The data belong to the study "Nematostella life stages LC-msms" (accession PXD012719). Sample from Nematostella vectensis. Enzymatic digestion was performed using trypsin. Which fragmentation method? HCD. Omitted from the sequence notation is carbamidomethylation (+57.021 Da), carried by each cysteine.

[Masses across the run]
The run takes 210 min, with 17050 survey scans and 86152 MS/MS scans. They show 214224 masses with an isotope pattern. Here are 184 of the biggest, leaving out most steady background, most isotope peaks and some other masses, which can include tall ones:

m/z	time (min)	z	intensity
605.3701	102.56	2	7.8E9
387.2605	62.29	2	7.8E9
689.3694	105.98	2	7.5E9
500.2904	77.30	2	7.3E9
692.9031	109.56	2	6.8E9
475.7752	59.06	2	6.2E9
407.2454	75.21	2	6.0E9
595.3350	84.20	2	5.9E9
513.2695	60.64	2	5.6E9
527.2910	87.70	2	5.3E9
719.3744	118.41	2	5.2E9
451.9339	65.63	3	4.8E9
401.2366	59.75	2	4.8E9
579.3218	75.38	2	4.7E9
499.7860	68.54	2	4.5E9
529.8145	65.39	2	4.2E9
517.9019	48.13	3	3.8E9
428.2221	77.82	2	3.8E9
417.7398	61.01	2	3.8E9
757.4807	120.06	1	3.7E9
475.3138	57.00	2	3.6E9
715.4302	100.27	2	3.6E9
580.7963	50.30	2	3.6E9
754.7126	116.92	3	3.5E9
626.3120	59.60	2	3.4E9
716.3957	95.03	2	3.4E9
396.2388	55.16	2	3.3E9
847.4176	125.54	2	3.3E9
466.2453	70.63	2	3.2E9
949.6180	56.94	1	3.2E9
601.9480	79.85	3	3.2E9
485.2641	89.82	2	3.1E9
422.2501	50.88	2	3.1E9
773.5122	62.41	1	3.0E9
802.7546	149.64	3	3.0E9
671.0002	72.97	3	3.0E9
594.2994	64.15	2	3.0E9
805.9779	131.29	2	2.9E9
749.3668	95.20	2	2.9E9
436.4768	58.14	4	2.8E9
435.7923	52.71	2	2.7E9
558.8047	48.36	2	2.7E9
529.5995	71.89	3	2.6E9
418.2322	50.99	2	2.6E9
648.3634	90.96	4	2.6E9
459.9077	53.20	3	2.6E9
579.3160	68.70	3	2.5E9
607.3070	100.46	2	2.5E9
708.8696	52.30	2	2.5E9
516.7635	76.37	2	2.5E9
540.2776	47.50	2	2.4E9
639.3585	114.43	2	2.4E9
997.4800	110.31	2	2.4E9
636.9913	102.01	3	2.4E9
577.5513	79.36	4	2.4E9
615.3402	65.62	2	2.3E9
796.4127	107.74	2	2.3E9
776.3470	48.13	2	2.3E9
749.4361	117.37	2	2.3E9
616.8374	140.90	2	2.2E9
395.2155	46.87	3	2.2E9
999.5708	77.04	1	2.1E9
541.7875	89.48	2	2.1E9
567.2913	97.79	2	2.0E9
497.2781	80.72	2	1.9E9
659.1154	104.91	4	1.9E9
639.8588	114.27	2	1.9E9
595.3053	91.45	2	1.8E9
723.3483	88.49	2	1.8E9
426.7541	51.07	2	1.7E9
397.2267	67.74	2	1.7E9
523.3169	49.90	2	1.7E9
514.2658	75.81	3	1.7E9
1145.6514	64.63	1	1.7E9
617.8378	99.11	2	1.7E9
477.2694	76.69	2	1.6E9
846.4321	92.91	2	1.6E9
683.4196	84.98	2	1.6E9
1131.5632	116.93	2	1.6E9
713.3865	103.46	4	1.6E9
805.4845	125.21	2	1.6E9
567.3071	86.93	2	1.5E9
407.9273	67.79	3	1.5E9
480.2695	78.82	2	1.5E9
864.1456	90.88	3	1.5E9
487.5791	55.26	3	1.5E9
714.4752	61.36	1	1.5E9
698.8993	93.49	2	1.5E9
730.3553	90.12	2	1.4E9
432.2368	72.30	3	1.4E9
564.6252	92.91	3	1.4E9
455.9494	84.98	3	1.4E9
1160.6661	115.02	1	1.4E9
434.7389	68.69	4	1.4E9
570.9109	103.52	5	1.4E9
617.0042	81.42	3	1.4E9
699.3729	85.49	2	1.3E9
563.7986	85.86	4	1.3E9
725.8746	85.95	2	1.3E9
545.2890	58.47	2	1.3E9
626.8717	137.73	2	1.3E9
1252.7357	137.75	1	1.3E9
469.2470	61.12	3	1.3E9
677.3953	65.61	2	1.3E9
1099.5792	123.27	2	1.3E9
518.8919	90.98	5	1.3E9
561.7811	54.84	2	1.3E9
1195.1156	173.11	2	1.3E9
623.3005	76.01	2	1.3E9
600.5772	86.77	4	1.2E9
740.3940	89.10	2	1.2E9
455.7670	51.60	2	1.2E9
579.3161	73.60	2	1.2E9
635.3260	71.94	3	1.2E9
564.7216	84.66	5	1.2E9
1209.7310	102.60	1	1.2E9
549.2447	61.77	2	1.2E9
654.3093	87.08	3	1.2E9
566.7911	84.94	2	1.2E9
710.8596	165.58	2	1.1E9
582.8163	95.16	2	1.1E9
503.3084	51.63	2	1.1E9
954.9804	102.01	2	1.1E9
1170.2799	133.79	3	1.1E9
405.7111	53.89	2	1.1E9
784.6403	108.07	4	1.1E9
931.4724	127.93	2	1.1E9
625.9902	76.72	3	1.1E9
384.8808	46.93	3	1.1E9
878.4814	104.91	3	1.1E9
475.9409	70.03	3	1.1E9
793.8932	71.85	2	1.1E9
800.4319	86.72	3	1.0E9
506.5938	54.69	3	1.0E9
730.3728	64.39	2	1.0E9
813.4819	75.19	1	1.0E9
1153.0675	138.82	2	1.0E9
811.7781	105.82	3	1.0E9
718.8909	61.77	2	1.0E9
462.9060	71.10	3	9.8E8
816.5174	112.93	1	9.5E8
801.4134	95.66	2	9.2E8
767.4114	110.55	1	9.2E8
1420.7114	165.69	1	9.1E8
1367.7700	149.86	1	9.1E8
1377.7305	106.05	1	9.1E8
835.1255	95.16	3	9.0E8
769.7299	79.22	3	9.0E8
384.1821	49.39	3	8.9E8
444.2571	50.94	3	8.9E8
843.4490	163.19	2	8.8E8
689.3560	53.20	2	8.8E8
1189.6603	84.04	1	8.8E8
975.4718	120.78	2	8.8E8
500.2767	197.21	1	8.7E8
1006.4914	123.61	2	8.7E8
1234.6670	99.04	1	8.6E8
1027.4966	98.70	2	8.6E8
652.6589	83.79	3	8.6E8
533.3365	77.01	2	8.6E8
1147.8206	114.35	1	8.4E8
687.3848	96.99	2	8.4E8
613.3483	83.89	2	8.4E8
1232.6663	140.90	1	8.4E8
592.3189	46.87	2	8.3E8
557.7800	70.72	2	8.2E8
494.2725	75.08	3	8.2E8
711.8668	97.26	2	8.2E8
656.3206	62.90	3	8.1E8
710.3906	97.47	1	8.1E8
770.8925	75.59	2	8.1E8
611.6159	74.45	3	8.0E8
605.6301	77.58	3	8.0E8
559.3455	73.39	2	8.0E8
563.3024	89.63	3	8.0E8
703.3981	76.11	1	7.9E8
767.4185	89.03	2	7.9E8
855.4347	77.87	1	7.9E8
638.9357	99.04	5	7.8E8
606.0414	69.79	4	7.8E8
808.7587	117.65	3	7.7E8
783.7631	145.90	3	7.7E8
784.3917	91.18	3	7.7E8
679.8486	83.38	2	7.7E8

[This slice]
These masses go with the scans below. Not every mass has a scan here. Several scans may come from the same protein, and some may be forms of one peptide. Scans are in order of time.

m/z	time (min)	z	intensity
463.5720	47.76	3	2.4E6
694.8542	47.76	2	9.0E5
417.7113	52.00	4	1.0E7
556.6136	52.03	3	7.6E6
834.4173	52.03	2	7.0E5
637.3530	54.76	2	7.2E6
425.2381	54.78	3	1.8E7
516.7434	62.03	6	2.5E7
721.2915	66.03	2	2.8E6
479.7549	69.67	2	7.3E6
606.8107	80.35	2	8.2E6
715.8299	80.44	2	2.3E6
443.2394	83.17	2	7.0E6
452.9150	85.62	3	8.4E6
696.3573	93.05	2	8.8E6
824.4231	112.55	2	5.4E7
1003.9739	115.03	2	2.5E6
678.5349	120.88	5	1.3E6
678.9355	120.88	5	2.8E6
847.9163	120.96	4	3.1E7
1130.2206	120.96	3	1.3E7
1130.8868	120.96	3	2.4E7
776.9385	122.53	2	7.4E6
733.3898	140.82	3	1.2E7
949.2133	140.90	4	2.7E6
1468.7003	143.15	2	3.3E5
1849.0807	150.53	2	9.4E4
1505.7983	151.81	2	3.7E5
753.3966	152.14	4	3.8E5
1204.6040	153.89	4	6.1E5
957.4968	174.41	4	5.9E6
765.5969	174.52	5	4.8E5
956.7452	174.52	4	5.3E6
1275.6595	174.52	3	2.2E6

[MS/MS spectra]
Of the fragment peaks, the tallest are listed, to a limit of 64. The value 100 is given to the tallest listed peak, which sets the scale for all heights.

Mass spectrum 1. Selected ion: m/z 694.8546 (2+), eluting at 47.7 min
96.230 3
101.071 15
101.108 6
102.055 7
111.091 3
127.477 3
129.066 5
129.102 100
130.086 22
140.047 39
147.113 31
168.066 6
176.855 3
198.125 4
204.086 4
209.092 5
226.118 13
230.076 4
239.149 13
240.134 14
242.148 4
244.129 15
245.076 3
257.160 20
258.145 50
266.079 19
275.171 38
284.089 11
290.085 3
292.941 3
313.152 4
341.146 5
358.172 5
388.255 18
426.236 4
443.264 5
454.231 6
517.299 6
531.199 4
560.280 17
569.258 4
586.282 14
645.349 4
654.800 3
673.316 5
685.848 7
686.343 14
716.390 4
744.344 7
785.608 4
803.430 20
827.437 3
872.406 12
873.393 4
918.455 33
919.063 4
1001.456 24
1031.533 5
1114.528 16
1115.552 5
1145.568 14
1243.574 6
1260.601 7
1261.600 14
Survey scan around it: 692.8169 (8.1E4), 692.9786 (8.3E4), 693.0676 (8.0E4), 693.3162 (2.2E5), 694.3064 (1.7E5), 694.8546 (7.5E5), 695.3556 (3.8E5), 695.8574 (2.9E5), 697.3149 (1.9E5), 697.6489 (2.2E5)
Match: QREEEISELQK
Conf.: 0.90
Annotation: y1 (147.113) | y2 (275.171) | y3 (388.255) | y4 (517.299) | b7 (872.406) | b8 (1001.456) | b9 (1114.528) | y1-18 (129.102) | y1-17 (130.086) | y2-18 (257.160) | y2-17 (258.145) | a1 (101.071) | p-18^2 (685.848) | p-17^2 (686.343) | imm. K (101.108) | imm. E (102.055)

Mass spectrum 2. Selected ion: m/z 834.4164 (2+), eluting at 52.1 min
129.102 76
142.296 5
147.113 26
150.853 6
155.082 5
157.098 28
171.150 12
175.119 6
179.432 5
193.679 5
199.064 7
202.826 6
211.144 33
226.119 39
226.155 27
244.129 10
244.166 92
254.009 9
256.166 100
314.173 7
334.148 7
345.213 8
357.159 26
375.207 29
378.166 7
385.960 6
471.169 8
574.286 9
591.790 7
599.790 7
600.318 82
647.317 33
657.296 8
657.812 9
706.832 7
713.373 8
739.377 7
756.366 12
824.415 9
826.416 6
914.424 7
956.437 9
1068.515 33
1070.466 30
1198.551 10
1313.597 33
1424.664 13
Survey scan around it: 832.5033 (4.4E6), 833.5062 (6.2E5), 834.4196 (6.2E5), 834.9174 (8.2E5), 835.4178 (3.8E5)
Match: GVVVDKDMSHPQMPK
Conf.: 0.99
Annotation: y1 (147.113) | y2 (244.166) | y3 (375.207) | y5 (600.318) | y7 (824.415) | y9 (1070.466) | y10^2 (599.790) | y11 (1313.597) | y11^2 (657.296) | y12^2 (706.832) | y13^2 (756.366) | b2 (157.098) | b3 (256.166) | b7 (713.373) | b10 (1068.515) | b12^2 (647.317) | b13 (1424.664) | y2-18 (226.155) | b8-18 (826.416) | b9-17 (914.424) | b11-18^2 (574.286) | a2 (129.102) | internal PQ (226.119) | internal DK (244.129) | internal VVD (314.173) | internal PQM (357.159) | internal DMSH (471.169)

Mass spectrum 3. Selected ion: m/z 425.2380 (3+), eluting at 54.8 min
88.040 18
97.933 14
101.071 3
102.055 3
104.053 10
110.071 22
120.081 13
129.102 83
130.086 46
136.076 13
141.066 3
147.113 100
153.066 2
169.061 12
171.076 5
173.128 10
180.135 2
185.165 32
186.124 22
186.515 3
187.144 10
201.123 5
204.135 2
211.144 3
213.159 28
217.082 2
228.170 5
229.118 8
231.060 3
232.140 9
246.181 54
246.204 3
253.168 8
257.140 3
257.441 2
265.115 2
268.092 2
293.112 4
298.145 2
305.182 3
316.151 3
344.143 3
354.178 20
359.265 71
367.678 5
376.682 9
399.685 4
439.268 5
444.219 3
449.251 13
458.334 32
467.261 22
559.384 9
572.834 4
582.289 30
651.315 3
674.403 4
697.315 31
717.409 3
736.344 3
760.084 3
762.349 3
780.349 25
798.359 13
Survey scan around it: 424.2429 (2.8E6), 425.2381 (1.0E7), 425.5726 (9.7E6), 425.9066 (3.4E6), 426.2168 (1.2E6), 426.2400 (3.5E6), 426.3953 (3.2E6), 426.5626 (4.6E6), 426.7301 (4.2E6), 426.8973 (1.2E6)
Match: EGGKLDDTVLVK
Conf.: 0.99
Annotation: y1 (147.113) | y2 (246.181) | y3 (359.265) | y3^2 (180.135) | y4 (458.334) | y5 (559.384) | y6 (674.403) | y11^2 (572.834) | y1-18 (129.102) | y1-17 (130.086) | y2-18 (228.170) | b2-18 (169.061) | b4-18 (354.178) | b5-18 (467.261) | b6-18 (582.289) | b7-18 (697.315) | b8-18 (798.359) | b8-18^2 (399.685) | a1 (102.055) | internal TV-28 (173.128) | internal VL-28 (185.165) | internal GK (186.124) | internal TV (201.123) | internal VL (213.159) | internal DT (217.082) | internal LD (229.118) | internal DD (231.060) | internal DTV (316.151) | internal LDD (344.143) | imm. D (88.040)

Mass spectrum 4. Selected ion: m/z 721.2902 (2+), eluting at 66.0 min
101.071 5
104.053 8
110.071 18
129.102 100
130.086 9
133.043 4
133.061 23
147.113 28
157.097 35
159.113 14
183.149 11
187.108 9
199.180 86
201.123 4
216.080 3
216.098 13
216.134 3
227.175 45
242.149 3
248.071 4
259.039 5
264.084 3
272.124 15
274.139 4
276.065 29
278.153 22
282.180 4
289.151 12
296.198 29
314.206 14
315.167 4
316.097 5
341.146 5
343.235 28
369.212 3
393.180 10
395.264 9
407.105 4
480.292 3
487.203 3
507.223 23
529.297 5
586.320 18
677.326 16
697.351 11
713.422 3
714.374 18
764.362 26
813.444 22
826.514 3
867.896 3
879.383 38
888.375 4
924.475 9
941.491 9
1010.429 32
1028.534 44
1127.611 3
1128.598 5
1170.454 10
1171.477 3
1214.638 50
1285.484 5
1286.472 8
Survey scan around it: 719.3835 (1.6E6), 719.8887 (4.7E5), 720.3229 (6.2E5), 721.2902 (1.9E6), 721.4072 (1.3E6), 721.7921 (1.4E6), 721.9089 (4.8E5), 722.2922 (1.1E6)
Match: GVDCMDSGINDMK
Conf.: 0.99
Annotation: y1 (147.113) | y2 (278.153) | y3 (393.180) | y4 (507.223) | y6 (677.326) | y7 (764.362) | y8 (879.383) | y9 (1010.429) | y10 (1170.454) | y11 (1285.484) | b2 (157.097) | b3 (272.124) | y1-17 (130.086) | a2 (129.102) | internal DCM (407.105) | imm. M (104.053) | imm. C(cam) (133.043)

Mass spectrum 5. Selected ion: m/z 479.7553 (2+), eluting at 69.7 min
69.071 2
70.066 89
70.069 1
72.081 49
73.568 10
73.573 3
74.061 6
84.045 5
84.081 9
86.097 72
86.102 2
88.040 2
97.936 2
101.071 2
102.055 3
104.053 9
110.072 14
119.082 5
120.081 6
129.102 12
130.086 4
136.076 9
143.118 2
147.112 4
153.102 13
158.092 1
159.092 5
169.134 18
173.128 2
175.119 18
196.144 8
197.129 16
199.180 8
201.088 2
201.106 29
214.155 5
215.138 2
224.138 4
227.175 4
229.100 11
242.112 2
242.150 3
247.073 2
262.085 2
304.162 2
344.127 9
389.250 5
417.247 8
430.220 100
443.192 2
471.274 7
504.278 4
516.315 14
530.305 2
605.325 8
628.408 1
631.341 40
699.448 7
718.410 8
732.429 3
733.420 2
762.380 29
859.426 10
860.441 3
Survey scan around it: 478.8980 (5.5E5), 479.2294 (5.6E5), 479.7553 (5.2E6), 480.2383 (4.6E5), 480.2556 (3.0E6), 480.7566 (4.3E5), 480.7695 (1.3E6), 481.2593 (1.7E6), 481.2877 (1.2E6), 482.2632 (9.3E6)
Match: VPMDVLER
Conf.: 0.99
Annotation: y1 (175.119) | y2 (304.162) | y3 (417.247) | y4 (516.315) | y5 (631.341) | y6 (762.380) | y7 (859.426) | y7^2 (430.220) | b2 (197.129) | b4 (443.192) | y1-17 (158.092) | a2 (169.134) | internal PM-28 (201.106) | internal PM (229.100) | internal MD (247.073) | internal PMD (344.127) | imm. P (70.066) | imm. V (72.081) | imm. E-18 (84.045) | imm. L/I (86.097) | imm. D (88.040) | imm. E (102.055) | imm. M (104.053)

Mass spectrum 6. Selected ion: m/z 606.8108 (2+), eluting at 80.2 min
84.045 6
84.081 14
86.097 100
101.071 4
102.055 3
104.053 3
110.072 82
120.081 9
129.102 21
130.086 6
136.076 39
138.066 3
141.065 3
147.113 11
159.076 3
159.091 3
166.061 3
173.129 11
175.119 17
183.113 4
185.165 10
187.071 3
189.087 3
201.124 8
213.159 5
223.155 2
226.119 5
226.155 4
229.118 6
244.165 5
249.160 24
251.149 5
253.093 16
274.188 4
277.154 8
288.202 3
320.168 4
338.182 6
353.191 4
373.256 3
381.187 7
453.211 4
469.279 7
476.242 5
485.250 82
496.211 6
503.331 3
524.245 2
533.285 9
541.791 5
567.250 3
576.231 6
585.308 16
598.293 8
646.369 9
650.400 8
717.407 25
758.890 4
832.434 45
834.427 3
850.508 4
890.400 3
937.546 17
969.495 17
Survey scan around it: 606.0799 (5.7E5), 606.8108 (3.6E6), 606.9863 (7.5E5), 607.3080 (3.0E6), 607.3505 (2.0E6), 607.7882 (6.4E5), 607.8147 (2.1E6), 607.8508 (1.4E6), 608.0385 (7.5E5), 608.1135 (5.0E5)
Match: (+43.01)-SIHDALCVVR
Conf.: 0.85
Annotation: y1 (175.119) | y2 (274.188) | y3 (373.256) | y4 (533.285) | y5 (646.369) | y6 (717.407) | y7 (832.434) | y8 (969.495) | y8^2 (485.250) | y9^2 (541.791) | b3 (381.187) | b4 (496.211) | b5 (567.250) | y8-18^2 (476.242) | b2-18 (226.119) | a3 (353.191) | p-17^2 (598.293) | internal DA-28 (159.076) | internal DA (187.071) | internal IH-28 (223.155) | internal IH (251.149) | internal HD (253.093) | imm. L/I (86.097) | imm. H (110.072)

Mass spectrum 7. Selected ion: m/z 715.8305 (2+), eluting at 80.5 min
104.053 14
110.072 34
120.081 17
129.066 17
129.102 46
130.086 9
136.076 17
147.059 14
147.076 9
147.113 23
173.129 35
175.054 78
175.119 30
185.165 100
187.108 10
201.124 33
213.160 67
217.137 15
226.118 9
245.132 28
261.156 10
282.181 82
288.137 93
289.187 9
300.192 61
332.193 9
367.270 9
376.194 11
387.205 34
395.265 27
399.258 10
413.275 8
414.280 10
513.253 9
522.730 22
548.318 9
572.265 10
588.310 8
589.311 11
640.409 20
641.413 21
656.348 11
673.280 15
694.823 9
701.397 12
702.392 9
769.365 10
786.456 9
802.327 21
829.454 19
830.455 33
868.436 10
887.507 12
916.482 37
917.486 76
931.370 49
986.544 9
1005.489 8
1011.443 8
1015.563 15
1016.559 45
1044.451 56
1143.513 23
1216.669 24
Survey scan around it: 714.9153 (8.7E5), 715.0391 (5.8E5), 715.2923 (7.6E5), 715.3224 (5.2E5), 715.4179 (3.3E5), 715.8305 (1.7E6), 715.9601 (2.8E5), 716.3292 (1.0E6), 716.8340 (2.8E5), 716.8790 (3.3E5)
Match: (+43.01)-MLVIEECHNSR
Conf.: 0.75
Annotation: y1 (175.119) | y3 (376.194) | y4 (513.253) | y5 (673.280) | y6 (802.327) | y7 (931.370) | y8 (1044.451) | y8^2 (522.730) | y9 (1143.513) | y9^2 (572.265) | b1 (175.054) | b2 (288.137) | b3 (387.205) | a1 (147.059) | imm. M (104.053) | imm. H (110.072)

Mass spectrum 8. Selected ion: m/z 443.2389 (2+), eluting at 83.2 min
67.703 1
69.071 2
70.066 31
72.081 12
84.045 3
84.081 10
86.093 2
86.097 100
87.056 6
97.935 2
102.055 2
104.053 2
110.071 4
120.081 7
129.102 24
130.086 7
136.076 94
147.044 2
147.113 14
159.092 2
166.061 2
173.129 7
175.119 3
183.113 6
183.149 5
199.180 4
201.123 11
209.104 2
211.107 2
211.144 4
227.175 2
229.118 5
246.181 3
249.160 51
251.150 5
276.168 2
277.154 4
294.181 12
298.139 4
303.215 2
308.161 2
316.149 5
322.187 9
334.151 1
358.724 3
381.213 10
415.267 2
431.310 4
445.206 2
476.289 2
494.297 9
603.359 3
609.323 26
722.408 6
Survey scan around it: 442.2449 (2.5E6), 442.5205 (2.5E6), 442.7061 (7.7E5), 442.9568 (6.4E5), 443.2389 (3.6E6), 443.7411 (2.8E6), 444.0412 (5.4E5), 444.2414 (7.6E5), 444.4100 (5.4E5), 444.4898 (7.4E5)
Match: YDLSLFK
Conf.: 0.75
Annotation: y1 (147.113) | y2 (294.181) | y4 (494.297) | y6 (722.408) | y1-18 (129.102) | y1-17 (130.086) | y2-18 (276.168) | y2-17 (277.154) | y4-18 (476.289) | internal LS-28 (173.129) | internal LS-18 (183.113) | internal LS (201.123) | internal DL (229.118) | internal DLS-18 (298.139) | internal DLS (316.149) | imm. K-17 (84.081) | imm. L/I (86.097) | imm. F (120.081) | imm. Y (136.076)

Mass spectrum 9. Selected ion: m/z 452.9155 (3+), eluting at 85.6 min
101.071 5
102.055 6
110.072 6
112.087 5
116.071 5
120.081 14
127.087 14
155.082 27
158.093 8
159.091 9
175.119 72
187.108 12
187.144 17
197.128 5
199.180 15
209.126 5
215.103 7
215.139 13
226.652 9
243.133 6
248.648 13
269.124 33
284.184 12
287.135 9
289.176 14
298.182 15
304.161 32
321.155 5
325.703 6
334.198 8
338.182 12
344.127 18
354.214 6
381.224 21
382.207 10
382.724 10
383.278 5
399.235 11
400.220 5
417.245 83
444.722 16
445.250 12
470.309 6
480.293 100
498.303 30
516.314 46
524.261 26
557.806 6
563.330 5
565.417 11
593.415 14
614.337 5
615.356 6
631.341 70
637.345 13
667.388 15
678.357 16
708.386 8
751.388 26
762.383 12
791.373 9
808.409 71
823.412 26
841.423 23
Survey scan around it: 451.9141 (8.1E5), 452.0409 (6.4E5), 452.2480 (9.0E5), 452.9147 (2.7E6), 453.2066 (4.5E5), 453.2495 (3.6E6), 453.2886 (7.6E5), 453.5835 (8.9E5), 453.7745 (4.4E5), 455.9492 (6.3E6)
Compared with scan 5, this peptide measures about 398.23 Da heavier. The peaks in common include scan 5's y1, y2, y3, y4, y5 and y6. Shifted by that mass: scan 5's b4 to 841.423 (b7 here).
Match: ELRVPMDVLER
Conf.: 0.99
Annotation: y1 (175.119) | y2 (304.161) | y3 (417.245) | y3^2 (209.126) | y4 (516.314) | y5 (631.341) | y6 (762.383) | y9^2 (557.806) | b2 (243.133) | b3 (399.235) | b4 (498.303) | b5^2 (298.182) | b7 (841.423) | y1-17 (158.093) | y2-17 (287.135) | y3-17 (400.220) | b3-18 (381.224) | b3-17 (382.207) | b4-18 (480.293) | b5-18^2 (289.176) | b6-18 (708.386) | b7-18 (823.412) | a1 (102.055) | a2 (215.139) | a4 (470.309) | internal DV-28 (187.108) | internal VP (197.128) | internal DV (215.103) | internal PMD (344.127) | imm. R-17 (112.087)

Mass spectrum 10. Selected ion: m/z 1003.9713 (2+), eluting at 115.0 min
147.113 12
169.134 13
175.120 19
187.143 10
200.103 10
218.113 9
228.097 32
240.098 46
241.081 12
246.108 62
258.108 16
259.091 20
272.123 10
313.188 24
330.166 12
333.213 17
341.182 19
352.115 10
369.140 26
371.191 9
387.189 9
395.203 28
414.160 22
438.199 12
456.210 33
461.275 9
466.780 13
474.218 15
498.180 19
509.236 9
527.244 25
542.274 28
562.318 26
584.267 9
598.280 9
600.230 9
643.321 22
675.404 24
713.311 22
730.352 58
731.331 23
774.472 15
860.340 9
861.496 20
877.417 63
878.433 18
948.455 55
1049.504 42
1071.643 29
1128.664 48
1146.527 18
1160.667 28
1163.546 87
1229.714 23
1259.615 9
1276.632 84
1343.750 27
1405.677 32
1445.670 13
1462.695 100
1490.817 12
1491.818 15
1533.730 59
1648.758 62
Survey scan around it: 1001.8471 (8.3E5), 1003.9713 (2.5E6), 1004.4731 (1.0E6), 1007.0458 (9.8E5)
Match: SGTIDAGELNTAFSTFGYR
Conf.: 0.90
Annotation: y1 (175.120) | y3 (395.203) | y4 (542.274) | y5 (643.321) | y6 (730.352) | y7 (877.417) | y8 (948.455) | y9 (1049.504) | y10 (1163.546) | y11 (1276.632) | y12 (1405.677) | y13 (1462.695) | y14 (1533.730) | y15 (1648.758) | b3 (246.108) | b5 (474.218) | b8 (731.331) | y10-17 (1146.527) | y13-17 (1445.670) | b3-18 (228.097) | b4-18 (341.182) | b5-18 (456.210) | b6-18 (527.244) | b7-18 (584.267) | b8-18 (713.311) | a3 (218.113) | internal AGE-18 (240.098) | internal AGE (258.108) | internal TID (330.166) | internal AGEL (371.191) | internal GTID (387.189)

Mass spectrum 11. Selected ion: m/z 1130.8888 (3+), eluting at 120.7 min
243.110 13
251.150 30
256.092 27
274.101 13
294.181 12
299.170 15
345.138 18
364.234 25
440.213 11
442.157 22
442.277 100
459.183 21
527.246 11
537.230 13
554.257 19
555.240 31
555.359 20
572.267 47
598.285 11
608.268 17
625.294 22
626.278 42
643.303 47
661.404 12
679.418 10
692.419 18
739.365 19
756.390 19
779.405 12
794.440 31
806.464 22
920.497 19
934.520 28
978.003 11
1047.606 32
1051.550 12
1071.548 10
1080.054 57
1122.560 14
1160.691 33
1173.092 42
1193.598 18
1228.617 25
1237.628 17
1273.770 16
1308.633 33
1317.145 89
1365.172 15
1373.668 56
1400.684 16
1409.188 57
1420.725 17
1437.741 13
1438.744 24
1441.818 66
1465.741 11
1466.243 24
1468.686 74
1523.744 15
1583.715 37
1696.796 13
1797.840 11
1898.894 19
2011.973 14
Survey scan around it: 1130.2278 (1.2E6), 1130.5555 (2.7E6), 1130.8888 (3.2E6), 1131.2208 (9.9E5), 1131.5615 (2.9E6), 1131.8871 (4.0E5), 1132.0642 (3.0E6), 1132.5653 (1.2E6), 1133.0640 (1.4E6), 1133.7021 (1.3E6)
Match: DTGANLAICQWGFDDEANHLLLQNHLPAVR with an M+2 precursor
Conf.: 0.99
Annotation: y4 (442.277) | y5 (555.359) | y6 (692.419) | y7 (806.464) | y8 (934.520) | y9 (1047.606) | y10 (1160.691) | y11 (1273.770) | y16^2 (920.497) | y17^2 (978.003) | y18^2 (1051.550) | y19^2 (1080.054) | y20^2 (1173.092) | y22^2 (1317.145) | y23^2 (1373.668) | y24^2 (1409.188) | y25^2 (1465.741) | b3 (274.101) | b4 (345.138) | b5 (459.183) | b6 (572.267) | b7 (643.303) | b8 (756.390) | y19-17^2 (1071.548) | y21-17^2 (1228.617) | y22-17^2 (1308.633) | y23-17^2 (1365.172) | y24-17^2 (1400.684) | b3-18 (256.092) | b5-17 (442.157) | b6-18 (554.257) | b6-17 (555.240) | b7-18 (625.294) | b7-17 (626.278) | b8-17 (739.365) | internal QN (243.110) | internal HL (251.150) | internal ANL (299.170) | internal HLL (364.234) | y25^2 M+1 (1466.243)

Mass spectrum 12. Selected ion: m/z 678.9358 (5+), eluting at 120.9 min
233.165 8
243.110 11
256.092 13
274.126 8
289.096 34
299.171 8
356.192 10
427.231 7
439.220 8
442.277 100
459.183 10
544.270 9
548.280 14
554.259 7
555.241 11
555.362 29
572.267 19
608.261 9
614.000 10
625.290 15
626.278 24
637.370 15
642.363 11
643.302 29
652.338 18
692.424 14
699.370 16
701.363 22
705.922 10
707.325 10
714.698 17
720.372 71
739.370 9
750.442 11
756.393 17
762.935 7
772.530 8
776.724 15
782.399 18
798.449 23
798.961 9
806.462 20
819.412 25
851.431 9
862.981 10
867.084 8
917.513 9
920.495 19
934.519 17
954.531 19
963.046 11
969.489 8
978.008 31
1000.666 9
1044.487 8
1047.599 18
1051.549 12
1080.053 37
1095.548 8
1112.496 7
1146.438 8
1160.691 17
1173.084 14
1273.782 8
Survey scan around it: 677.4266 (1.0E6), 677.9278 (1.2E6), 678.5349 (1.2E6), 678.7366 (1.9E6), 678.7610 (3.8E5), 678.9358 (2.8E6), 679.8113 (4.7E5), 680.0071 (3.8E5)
Match: DTGANLAICQWGFDDEANHLLLQNHLPAVR with an M+2 precursor
Conf.: 0.98
Annotation: y4 (442.277) | y5 (555.362) | y6 (692.424) | y7 (806.462) | y8 (934.519) | y9 (1047.599) | y10 (1160.691) | y11 (1273.782) | y12^2 (705.922) | y13^2 (762.935) | y14^2 (798.449) | y15^2 (862.981) | y16^2 (920.495) | y16^3 (614.000) | y17^2 (978.008) | y17^3 (652.338) | y18^2 (1051.549) | y18^3 (701.363) | y19^2 (1080.053) | y19^3 (720.372) | y20^2 (1173.084) | y20^3 (782.399) | b5 (459.183) | b6 (572.267) | b7 (643.302) | b8 (756.393) | b10 (1044.487) | y17-17^2 (969.489) | b3-18 (256.092) | b6-18 (554.259) | b6-17 (555.241) | b7-18 (625.290) | b7-17 (626.278) | b8-17 (739.370) | a6 (544.270) | internal QN (243.110) | internal CQ (289.096) | internal ANL (299.171) | internal LQN (356.192)

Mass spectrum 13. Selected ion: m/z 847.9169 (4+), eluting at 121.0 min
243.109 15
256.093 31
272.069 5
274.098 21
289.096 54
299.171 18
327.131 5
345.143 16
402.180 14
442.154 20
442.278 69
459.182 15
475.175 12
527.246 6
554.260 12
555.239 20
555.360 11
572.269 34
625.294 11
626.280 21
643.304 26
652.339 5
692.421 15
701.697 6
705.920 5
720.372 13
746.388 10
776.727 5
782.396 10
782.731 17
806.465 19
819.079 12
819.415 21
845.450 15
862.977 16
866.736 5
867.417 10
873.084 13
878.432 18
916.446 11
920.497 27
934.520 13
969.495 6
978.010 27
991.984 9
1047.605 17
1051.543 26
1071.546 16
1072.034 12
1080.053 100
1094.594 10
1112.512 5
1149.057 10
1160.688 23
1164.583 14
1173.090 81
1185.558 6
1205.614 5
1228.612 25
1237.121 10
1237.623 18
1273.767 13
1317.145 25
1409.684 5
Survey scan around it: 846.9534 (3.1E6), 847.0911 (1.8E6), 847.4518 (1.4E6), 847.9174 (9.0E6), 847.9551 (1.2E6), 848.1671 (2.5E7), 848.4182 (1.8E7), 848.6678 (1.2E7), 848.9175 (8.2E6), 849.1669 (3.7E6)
Match: DTGANLAICQWGFDDEANHLLLQNHLPAVR
Conf.: 0.99
Annotation: y4 (442.278) | y5 (555.360) | y6 (692.421) | y7 (806.465) | y8 (934.520) | y9 (1047.605) | y10 (1160.688) | y11 (1273.767) | y12^2 (705.920) | y15^2 (862.977) | y16^2 (920.497) | y17^2 (978.010) | y17^3 (652.339) | y18^2 (1051.543) | y19^2 (1080.053) | y19^3 (720.372) | y20^2 (1173.090) | y20^3 (782.396) | y21^2 (1237.121) | y22^2 (1317.145) | y22^3 (878.432) | b4 (345.143) | b5 (459.182) | b6 (572.269) | b7 (643.304) | y17-17^2 (969.495) | y19-17^2 (1071.546) | y20-17^2 (1164.583) | y21-17^2 (1228.612) | b3-18 (256.093) | b4-18 (327.131) | b5-17 (442.154) | b6-18 (554.260) | b6-17 (555.239) | b7-18 (625.294) | b7-17 (626.280) | internal QN (243.109) | internal CQ (289.096) | internal ANL (299.171) | internal ICQ (402.180) | internal CQW (475.175) | y20^3 M+1 (782.731) | y21^2 M+1 (1237.623)

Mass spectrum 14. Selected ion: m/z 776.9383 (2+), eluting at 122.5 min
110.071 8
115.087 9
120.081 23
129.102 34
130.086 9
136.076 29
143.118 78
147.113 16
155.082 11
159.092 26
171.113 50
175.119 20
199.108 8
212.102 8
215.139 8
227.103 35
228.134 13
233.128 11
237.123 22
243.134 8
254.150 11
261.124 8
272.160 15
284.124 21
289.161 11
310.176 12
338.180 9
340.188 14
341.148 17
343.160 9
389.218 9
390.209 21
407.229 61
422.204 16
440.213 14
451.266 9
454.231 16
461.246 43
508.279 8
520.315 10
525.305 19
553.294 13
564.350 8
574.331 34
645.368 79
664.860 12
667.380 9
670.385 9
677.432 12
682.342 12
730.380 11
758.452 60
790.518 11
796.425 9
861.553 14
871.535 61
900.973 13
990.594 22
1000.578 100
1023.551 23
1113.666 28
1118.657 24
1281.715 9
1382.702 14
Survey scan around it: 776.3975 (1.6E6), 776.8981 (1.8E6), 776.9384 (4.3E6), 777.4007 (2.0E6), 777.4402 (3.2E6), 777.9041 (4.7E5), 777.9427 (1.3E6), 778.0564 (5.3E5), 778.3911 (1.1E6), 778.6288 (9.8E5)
Match: VGGPEIELIAIATGGR
Conf.: 0.99
Annotation: y1 (175.119) | y3 (289.161) | y4 (390.209) | y5 (461.246) | y6 (574.331) | y7 (645.368) | y8 (758.452) | y9 (871.535) | y10 (1000.578) | y11 (1113.666) | y13^2 (670.385) | b5 (440.213) | b6 (553.294) | b7 (682.342) | b5-18 (422.204) | a2 (129.102) | a6 (525.305) | internal GP (155.082) | internal PE-28 (199.108) | internal GGP (212.102) | internal EI-28 (215.139) | internal PE (227.103) | internal EI (243.134) | internal GPE (284.124) | internal PEI (340.188)

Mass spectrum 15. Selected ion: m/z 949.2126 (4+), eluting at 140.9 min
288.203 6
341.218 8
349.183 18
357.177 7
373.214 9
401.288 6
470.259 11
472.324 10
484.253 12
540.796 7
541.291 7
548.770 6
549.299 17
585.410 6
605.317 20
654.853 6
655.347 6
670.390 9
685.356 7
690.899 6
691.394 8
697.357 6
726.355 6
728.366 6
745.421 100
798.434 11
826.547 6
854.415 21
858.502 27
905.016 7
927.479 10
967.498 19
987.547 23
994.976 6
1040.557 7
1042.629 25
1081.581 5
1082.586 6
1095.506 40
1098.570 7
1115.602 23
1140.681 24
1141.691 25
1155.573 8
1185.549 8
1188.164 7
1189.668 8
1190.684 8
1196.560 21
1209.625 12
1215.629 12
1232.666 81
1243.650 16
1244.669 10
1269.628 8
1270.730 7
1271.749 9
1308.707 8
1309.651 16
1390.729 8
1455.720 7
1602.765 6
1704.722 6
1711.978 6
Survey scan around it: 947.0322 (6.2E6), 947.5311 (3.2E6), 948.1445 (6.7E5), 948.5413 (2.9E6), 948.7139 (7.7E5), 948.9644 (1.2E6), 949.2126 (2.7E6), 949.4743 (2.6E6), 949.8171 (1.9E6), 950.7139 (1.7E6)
Match: IGHFAEAQILEVLGVDMVDESEVLTPADDANHIDK with an M+3 precursor
Conf.: 0.90
Annotation: y6 (697.357) | y6^2 (349.183) | y10 (1095.506) | y11 (1196.560) | y12 (1309.651) | y22^2 (1185.549) | b7 (726.355) | b8 (854.415) | b9 (967.498) | b9^2 (484.253) | b10^2 (540.796) | b11 (1209.625) | b11^2 (605.317) | b12 (1308.707) | b12^2 (654.853)

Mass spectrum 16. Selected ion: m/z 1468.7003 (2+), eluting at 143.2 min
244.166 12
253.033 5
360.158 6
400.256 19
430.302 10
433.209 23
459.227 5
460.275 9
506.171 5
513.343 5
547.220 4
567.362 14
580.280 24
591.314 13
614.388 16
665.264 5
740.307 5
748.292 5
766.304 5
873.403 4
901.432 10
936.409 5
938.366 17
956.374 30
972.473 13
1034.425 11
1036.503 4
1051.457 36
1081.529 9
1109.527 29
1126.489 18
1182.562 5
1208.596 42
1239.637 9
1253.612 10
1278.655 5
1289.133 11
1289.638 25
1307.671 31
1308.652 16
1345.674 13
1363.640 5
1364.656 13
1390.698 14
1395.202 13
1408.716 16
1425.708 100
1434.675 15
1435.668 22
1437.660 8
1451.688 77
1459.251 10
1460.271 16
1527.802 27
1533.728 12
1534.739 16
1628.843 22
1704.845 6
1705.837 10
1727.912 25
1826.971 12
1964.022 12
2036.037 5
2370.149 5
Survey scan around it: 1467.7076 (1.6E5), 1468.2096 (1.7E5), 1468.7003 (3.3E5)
Match: GGIIMDVTNAEEAVVAENAGACAVMALEK with an M+3 precursor
Conf.: 0.45
Also possible: GGIIMDVTNAEEAVVAEN(+0.98)AGACAVMALEK with an M+2 precursor (prob. 0.30); GGIIMDVTN(+0.98)AEEAVVAENAGACAVMALEK with an M+2 precursor (prob. 0.10)
A deamidated peptide is hard to tell from a heavier isotope of the unmodified one.
Annotation for the leading candidate: y4 (460.275) | y5 (591.314) | y13 (1363.640) | y14 (1434.675) | y15 (1533.728) | b9 (901.432) | b10 (972.473) | y14 M+1 (1435.668) | y15 M+1 (1534.739)

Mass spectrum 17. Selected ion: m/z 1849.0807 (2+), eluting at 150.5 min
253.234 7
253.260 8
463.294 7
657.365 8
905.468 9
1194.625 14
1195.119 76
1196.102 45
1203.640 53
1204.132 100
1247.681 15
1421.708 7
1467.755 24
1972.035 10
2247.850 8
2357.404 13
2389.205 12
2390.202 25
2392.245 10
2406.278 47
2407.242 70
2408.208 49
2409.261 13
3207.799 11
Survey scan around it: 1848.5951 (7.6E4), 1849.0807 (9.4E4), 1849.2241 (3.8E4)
Match: no confident match

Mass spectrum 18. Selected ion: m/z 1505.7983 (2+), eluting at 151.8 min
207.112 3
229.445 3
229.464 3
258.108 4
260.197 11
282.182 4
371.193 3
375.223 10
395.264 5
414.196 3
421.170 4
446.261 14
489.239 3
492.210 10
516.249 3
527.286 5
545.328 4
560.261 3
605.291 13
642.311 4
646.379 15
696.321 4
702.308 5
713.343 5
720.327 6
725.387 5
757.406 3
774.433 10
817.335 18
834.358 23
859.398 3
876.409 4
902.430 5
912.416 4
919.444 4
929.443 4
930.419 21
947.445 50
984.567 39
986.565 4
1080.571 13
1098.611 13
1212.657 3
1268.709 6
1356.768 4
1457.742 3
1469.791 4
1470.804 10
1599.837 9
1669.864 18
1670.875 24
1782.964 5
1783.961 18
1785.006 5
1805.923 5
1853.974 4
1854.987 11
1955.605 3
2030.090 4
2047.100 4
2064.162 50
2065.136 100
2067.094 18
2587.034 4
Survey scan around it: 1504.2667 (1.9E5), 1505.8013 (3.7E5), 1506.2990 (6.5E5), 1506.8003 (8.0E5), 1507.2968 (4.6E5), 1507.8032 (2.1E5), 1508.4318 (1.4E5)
Match: AYADALDNIPLALAENSGLNPIQTVADIK
Conf.: 0.90
Annotation: y2 (260.197) | y3 (375.223) | y4 (446.261) | y5 (545.328) | y6 (646.379) | y7 (774.433) | y9 (984.567) | y10 (1098.611) | y12 (1268.709) | y14 (1469.791) | y16 (1669.864) | y17 (1782.964) | y18 (1853.974) | y20 (2064.162) | b4 (421.170) | b5 (492.210) | b6 (605.291) | b7 (720.327) | b8 (834.358) | b9 (947.445) | y7-17 (757.406) | y20-17 (2047.100) | b7-18 (702.308) | b8-17 (817.335) | b9-18 (929.443) | b9-17 (930.419) | a2 (207.112) | a9 (919.444) | internal ADA (258.108) | internal PLA (282.182) | internal ADAL (371.193) | internal IPLA (395.264) | internal ALDN (414.196) | y16 M+1 (1670.875)

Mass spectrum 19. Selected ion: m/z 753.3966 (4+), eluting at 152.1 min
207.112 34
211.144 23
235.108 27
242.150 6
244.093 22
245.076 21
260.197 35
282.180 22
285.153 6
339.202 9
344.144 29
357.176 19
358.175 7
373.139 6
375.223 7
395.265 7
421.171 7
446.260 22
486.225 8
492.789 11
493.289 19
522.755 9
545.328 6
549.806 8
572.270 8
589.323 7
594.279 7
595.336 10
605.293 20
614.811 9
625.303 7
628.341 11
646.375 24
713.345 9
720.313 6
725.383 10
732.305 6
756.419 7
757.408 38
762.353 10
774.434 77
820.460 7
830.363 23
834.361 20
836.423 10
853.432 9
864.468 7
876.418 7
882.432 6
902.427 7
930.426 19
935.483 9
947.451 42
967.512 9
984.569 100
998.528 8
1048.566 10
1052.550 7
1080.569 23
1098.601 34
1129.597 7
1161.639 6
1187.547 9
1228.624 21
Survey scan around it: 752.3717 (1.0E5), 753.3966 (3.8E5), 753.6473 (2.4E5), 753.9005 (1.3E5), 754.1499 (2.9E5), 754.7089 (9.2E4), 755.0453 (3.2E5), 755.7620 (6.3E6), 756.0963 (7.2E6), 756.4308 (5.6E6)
Same neutral mass as scan 18, at another charge and at about the same time. Shared peaks include scan 18's b9, y2, y3, y4, y5, y6, y7 and y9.
Match: AYADALDNIPLALAENSGLNPIQTVADIK
Conf.: 0.99
Annotation: y2 (260.197) | y3 (375.223) | y4 (446.260) | y5 (545.328) | y6 (646.375) | y7 (774.434) | y9 (984.569) | y9^2 (492.789) | y10^2 (549.806) | b2 (235.108) | b4 (421.171) | b6 (605.293) | b7 (720.313) | b8 (834.361) | b9 (947.451) | b12 (1228.624) | y7-18 (756.419) | y7-17 (757.408) | b9-17 (930.426) | a2 (207.112) | internal IP (211.144) | internal IQ (242.150) | internal EN (244.093) | internal PLA (282.180) | internal GLN (285.153) | internal PIQ (339.202) | internal IPLA (395.265)

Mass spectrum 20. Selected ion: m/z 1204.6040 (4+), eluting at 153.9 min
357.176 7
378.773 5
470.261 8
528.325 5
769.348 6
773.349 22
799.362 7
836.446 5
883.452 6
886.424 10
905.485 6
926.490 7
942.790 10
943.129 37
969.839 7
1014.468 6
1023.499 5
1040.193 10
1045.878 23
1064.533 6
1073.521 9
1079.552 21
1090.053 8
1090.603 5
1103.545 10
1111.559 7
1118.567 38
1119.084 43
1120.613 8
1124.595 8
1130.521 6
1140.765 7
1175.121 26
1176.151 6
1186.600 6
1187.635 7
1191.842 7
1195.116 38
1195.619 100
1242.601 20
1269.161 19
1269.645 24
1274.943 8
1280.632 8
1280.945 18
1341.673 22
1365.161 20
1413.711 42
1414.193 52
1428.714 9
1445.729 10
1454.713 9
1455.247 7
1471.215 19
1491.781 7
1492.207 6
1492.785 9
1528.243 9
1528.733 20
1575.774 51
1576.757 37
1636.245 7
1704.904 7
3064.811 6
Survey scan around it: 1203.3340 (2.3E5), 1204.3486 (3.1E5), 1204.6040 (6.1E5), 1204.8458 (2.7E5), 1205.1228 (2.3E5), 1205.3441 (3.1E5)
Match: unidentified

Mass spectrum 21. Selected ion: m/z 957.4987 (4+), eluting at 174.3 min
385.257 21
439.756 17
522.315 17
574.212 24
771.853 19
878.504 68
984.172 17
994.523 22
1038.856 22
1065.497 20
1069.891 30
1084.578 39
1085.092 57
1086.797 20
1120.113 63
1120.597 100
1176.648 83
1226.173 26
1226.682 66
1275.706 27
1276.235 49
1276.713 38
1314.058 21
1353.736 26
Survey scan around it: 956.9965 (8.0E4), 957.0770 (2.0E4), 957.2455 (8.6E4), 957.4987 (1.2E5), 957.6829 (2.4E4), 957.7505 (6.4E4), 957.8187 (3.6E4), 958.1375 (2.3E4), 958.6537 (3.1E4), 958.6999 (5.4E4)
Match: SQDNEIGDGTTGVVVLAGALLEHAEQLLDWGIHPIR with an M+3 precursor
Conf.: 0.90
Annotation: y3 (385.257) | y4 (522.315) | y7 (878.504) | y7^2 (439.756) | y19^2 (1084.578) | y20^2 (1120.113) | y21^2 (1176.648) | y22^2 (1226.173) | y23^2 (1275.706) | y25^2 (1353.736) | b5 (574.212) | y22^2 M+1 (1226.682)

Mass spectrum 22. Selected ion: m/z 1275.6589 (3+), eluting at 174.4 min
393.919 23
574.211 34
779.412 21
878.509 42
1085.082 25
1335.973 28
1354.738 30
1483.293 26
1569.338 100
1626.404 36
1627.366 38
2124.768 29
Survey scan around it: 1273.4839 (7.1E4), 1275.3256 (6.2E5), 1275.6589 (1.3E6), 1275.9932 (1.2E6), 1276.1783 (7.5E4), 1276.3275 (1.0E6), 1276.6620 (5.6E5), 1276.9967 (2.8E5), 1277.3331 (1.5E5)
Match: SQDNEIGDGTTGVVVLAGALLEHAEQLLDWGIHPIR with an M+1 precursor
Conf.: 0.60
Annotation: y7 (878.509) | y28^2 (1483.293) | y30^2 (1569.338) | b5 (574.211)

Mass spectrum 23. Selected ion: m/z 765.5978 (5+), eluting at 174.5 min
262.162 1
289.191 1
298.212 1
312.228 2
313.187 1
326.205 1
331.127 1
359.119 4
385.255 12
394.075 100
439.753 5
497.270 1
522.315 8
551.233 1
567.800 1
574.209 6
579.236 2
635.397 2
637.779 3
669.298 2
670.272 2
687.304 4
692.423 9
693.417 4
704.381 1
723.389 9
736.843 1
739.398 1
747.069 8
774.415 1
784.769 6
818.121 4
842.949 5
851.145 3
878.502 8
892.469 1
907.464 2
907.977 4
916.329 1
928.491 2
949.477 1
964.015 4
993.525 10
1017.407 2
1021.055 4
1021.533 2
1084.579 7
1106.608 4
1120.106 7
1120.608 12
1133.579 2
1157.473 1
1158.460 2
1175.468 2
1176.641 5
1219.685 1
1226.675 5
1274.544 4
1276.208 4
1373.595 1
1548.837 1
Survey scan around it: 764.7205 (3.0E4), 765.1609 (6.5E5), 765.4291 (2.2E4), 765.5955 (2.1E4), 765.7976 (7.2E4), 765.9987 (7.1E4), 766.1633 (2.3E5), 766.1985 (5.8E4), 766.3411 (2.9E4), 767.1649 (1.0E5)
Match: SQDNEIGDGTTGVVVLAGALLEHAEQLLDWGIHPIR
Conf.: 0.99
Annotation: y3 (385.255) | y4 (522.315) | y5 (635.397) | y6 (692.423) | y7 (878.502) | y7^2 (439.753) | y8 (993.525) | y8^2 (497.270) | y9 (1106.608) | y10 (1219.685) | y13^2 (774.415) | y14^2 (842.949) | y15^2 (907.464) | y16^2 (964.015) | y18^3 (704.381) | y19^2 (1084.579) | y19^3 (723.389) | y20^2 (1120.106) | y20^3 (747.069) | y21^2 (1176.641) | y21^3 (784.769) | b3 (331.127) | b5 (574.209) | b6 (687.304) | b10 (1017.407) | b12 (1175.468) | b13 (1274.544) | b14 (1373.595) | b6-17 (670.272) | b12-18 (1157.473) | b12-17 (1158.460) | internal VVV (298.212) | internal VVL (312.228) | internal LAGA (313.187) | internal DNE (359.119) | y20^2 M+1 (1120.608)

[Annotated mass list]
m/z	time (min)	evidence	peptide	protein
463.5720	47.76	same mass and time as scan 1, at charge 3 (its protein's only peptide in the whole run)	QREEEISELQK	Coiled-coil domain-containing protein 77 (A7SN36) (rests on one peptide)
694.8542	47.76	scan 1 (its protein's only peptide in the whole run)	QREEEISELQK	Coiled-coil domain-containing protein 77 (A7SN36) (rests on one peptide)
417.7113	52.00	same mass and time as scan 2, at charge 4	GVVVDKDMSHPQMPK	T-complex protein 1 subunit epsilon (A7RGP0)
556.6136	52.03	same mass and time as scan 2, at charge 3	GVVVDKDMSHPQMPK	T-complex protein 1 subunit epsilon (A7RGP0)
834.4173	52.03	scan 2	GVVVDKDMSHPQMPK	T-complex protein 1 subunit epsilon (A7RGP0)
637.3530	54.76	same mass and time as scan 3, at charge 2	EGGKLDDTVLVK	T-complex protein 1 subunit epsilon (A7RGP0)
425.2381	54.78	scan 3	EGGKLDDTVLVK	T-complex protein 1 subunit epsilon (A7RGP0)
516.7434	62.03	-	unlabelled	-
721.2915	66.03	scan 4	GVDCMDSGINDMK	T-complex protein 1 subunit epsilon (A7RGP0)
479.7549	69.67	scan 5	VPMDVLER	pyridoxal 5'-phosphate synthase (glutamine hydrolyzing) (A7SXL5)
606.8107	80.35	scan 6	(+43.01)-SIHDALCVVR	T-complex protein 1 subunit epsilon (A7RGP0)
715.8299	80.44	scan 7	(+43.01)-MLVIEECHNSR (uncertain)	T-complex protein 1 subunit epsilon (A7RGP0), if the peptide is right
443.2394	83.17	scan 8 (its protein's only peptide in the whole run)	YDLSLFK (uncertain)	PX domain-containing protein (A7RSZ1), if the peptide is right (rests on one peptide)
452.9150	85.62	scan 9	ELRVPMDVLER	pyridoxal 5'-phosphate synthase (glutamine hydrolyzing) (A7SXL5)
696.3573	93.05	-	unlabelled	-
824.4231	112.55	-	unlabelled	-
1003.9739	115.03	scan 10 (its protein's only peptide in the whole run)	SGTIDAGELNTAFSTFGYR	Peflin (A7SE04) (rests on one peptide)
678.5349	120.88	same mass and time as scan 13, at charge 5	DTGANLAICQWGFDDEANHLLLQNHLPAVR	T-complex protein 1 subunit epsilon (A7RGP0)
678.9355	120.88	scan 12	DTGANLAICQWGFDDEANHLLLQNHLPAVR with an M+2 precursor	T-complex protein 1 subunit epsilon (A7RGP0)
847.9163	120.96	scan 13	DTGANLAICQWGFDDEANHLLLQNHLPAVR	T-complex protein 1 subunit epsilon (A7RGP0)
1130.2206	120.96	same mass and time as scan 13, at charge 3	DTGANLAICQWGFDDEANHLLLQNHLPAVR	T-complex protein 1 subunit epsilon (A7RGP0)
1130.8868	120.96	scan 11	DTGANLAICQWGFDDEANHLLLQNHLPAVR with an M+2 precursor	T-complex protein 1 subunit epsilon (A7RGP0)
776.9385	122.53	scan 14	VGGPEIELIAIATGGR	T-complex protein 1 subunit epsilon (A7RGP0)
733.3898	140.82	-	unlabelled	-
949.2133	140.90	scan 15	IGHFAEAQILEVLGVDMVDESEVLTPADDANHIDK with an M+3 precursor	pyridoxal 5'-phosphate synthase (glutamine hydrolyzing) (A7SXL5)
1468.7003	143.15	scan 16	GGIIMDVTNAEEAVVAENAGACAVMALEK with an M+3 precursor (uncertain)	pyridoxal 5'-phosphate synthase (glutamine hydrolyzing) (A7SXL5)
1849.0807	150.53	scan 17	unlabelled	-
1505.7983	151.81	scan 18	AYADALDNIPLALAENSGLNPIQTVADIK	T-complex protein 1 subunit epsilon (A7RGP0)
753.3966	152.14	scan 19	AYADALDNIPLALAENSGLNPIQTVADIK	T-complex protein 1 subunit epsilon (A7RGP0)
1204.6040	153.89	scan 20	unlabelled	-
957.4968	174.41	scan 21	SQDNEIGDGTTGVVVLAGALLEHAEQLLDWGIHPIR with an M+3 precursor	T-complex protein 1 subunit epsilon (A7RGP0)
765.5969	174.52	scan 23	SQDNEIGDGTTGVVVLAGALLEHAEQLLDWGIHPIR	T-complex protein 1 subunit epsilon (A7RGP0)
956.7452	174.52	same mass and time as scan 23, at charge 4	SQDNEIGDGTTGVVVLAGALLEHAEQLLDWGIHPIR	T-complex protein 1 subunit epsilon (A7RGP0)
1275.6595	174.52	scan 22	SQDNEIGDGTTGVVVLAGALLEHAEQLLDWGIHPIR with an M+1 precursor (uncertain)	T-complex protein 1 subunit epsilon (A7RGP0), if the peptide is right

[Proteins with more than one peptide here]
- Scans 2, 3, 4, 6, 11, 12, 13, 14, 18, 19, 21 and 23: 8 peptides of T-complex protein 1 subunit epsilon (NEMVEDRAFT_v1g233945, A7RGP0). These scans cover residues 103-138, 221-247, 300-329, 331-346, 407-416, 456-484 and 496-508 of its 546 residues. Scans 7 and 22 may belong here too.
- Scans 5, 9, 15 and 16: 4 peptides of pyridoxal 5'-phosphate synthase (glutamine hydrolyzing) (NEMVEDRAFT_v1g194582, A7SXL5). These scans cover residues 54-82, 119-153 and 223-233 of its 322 residues.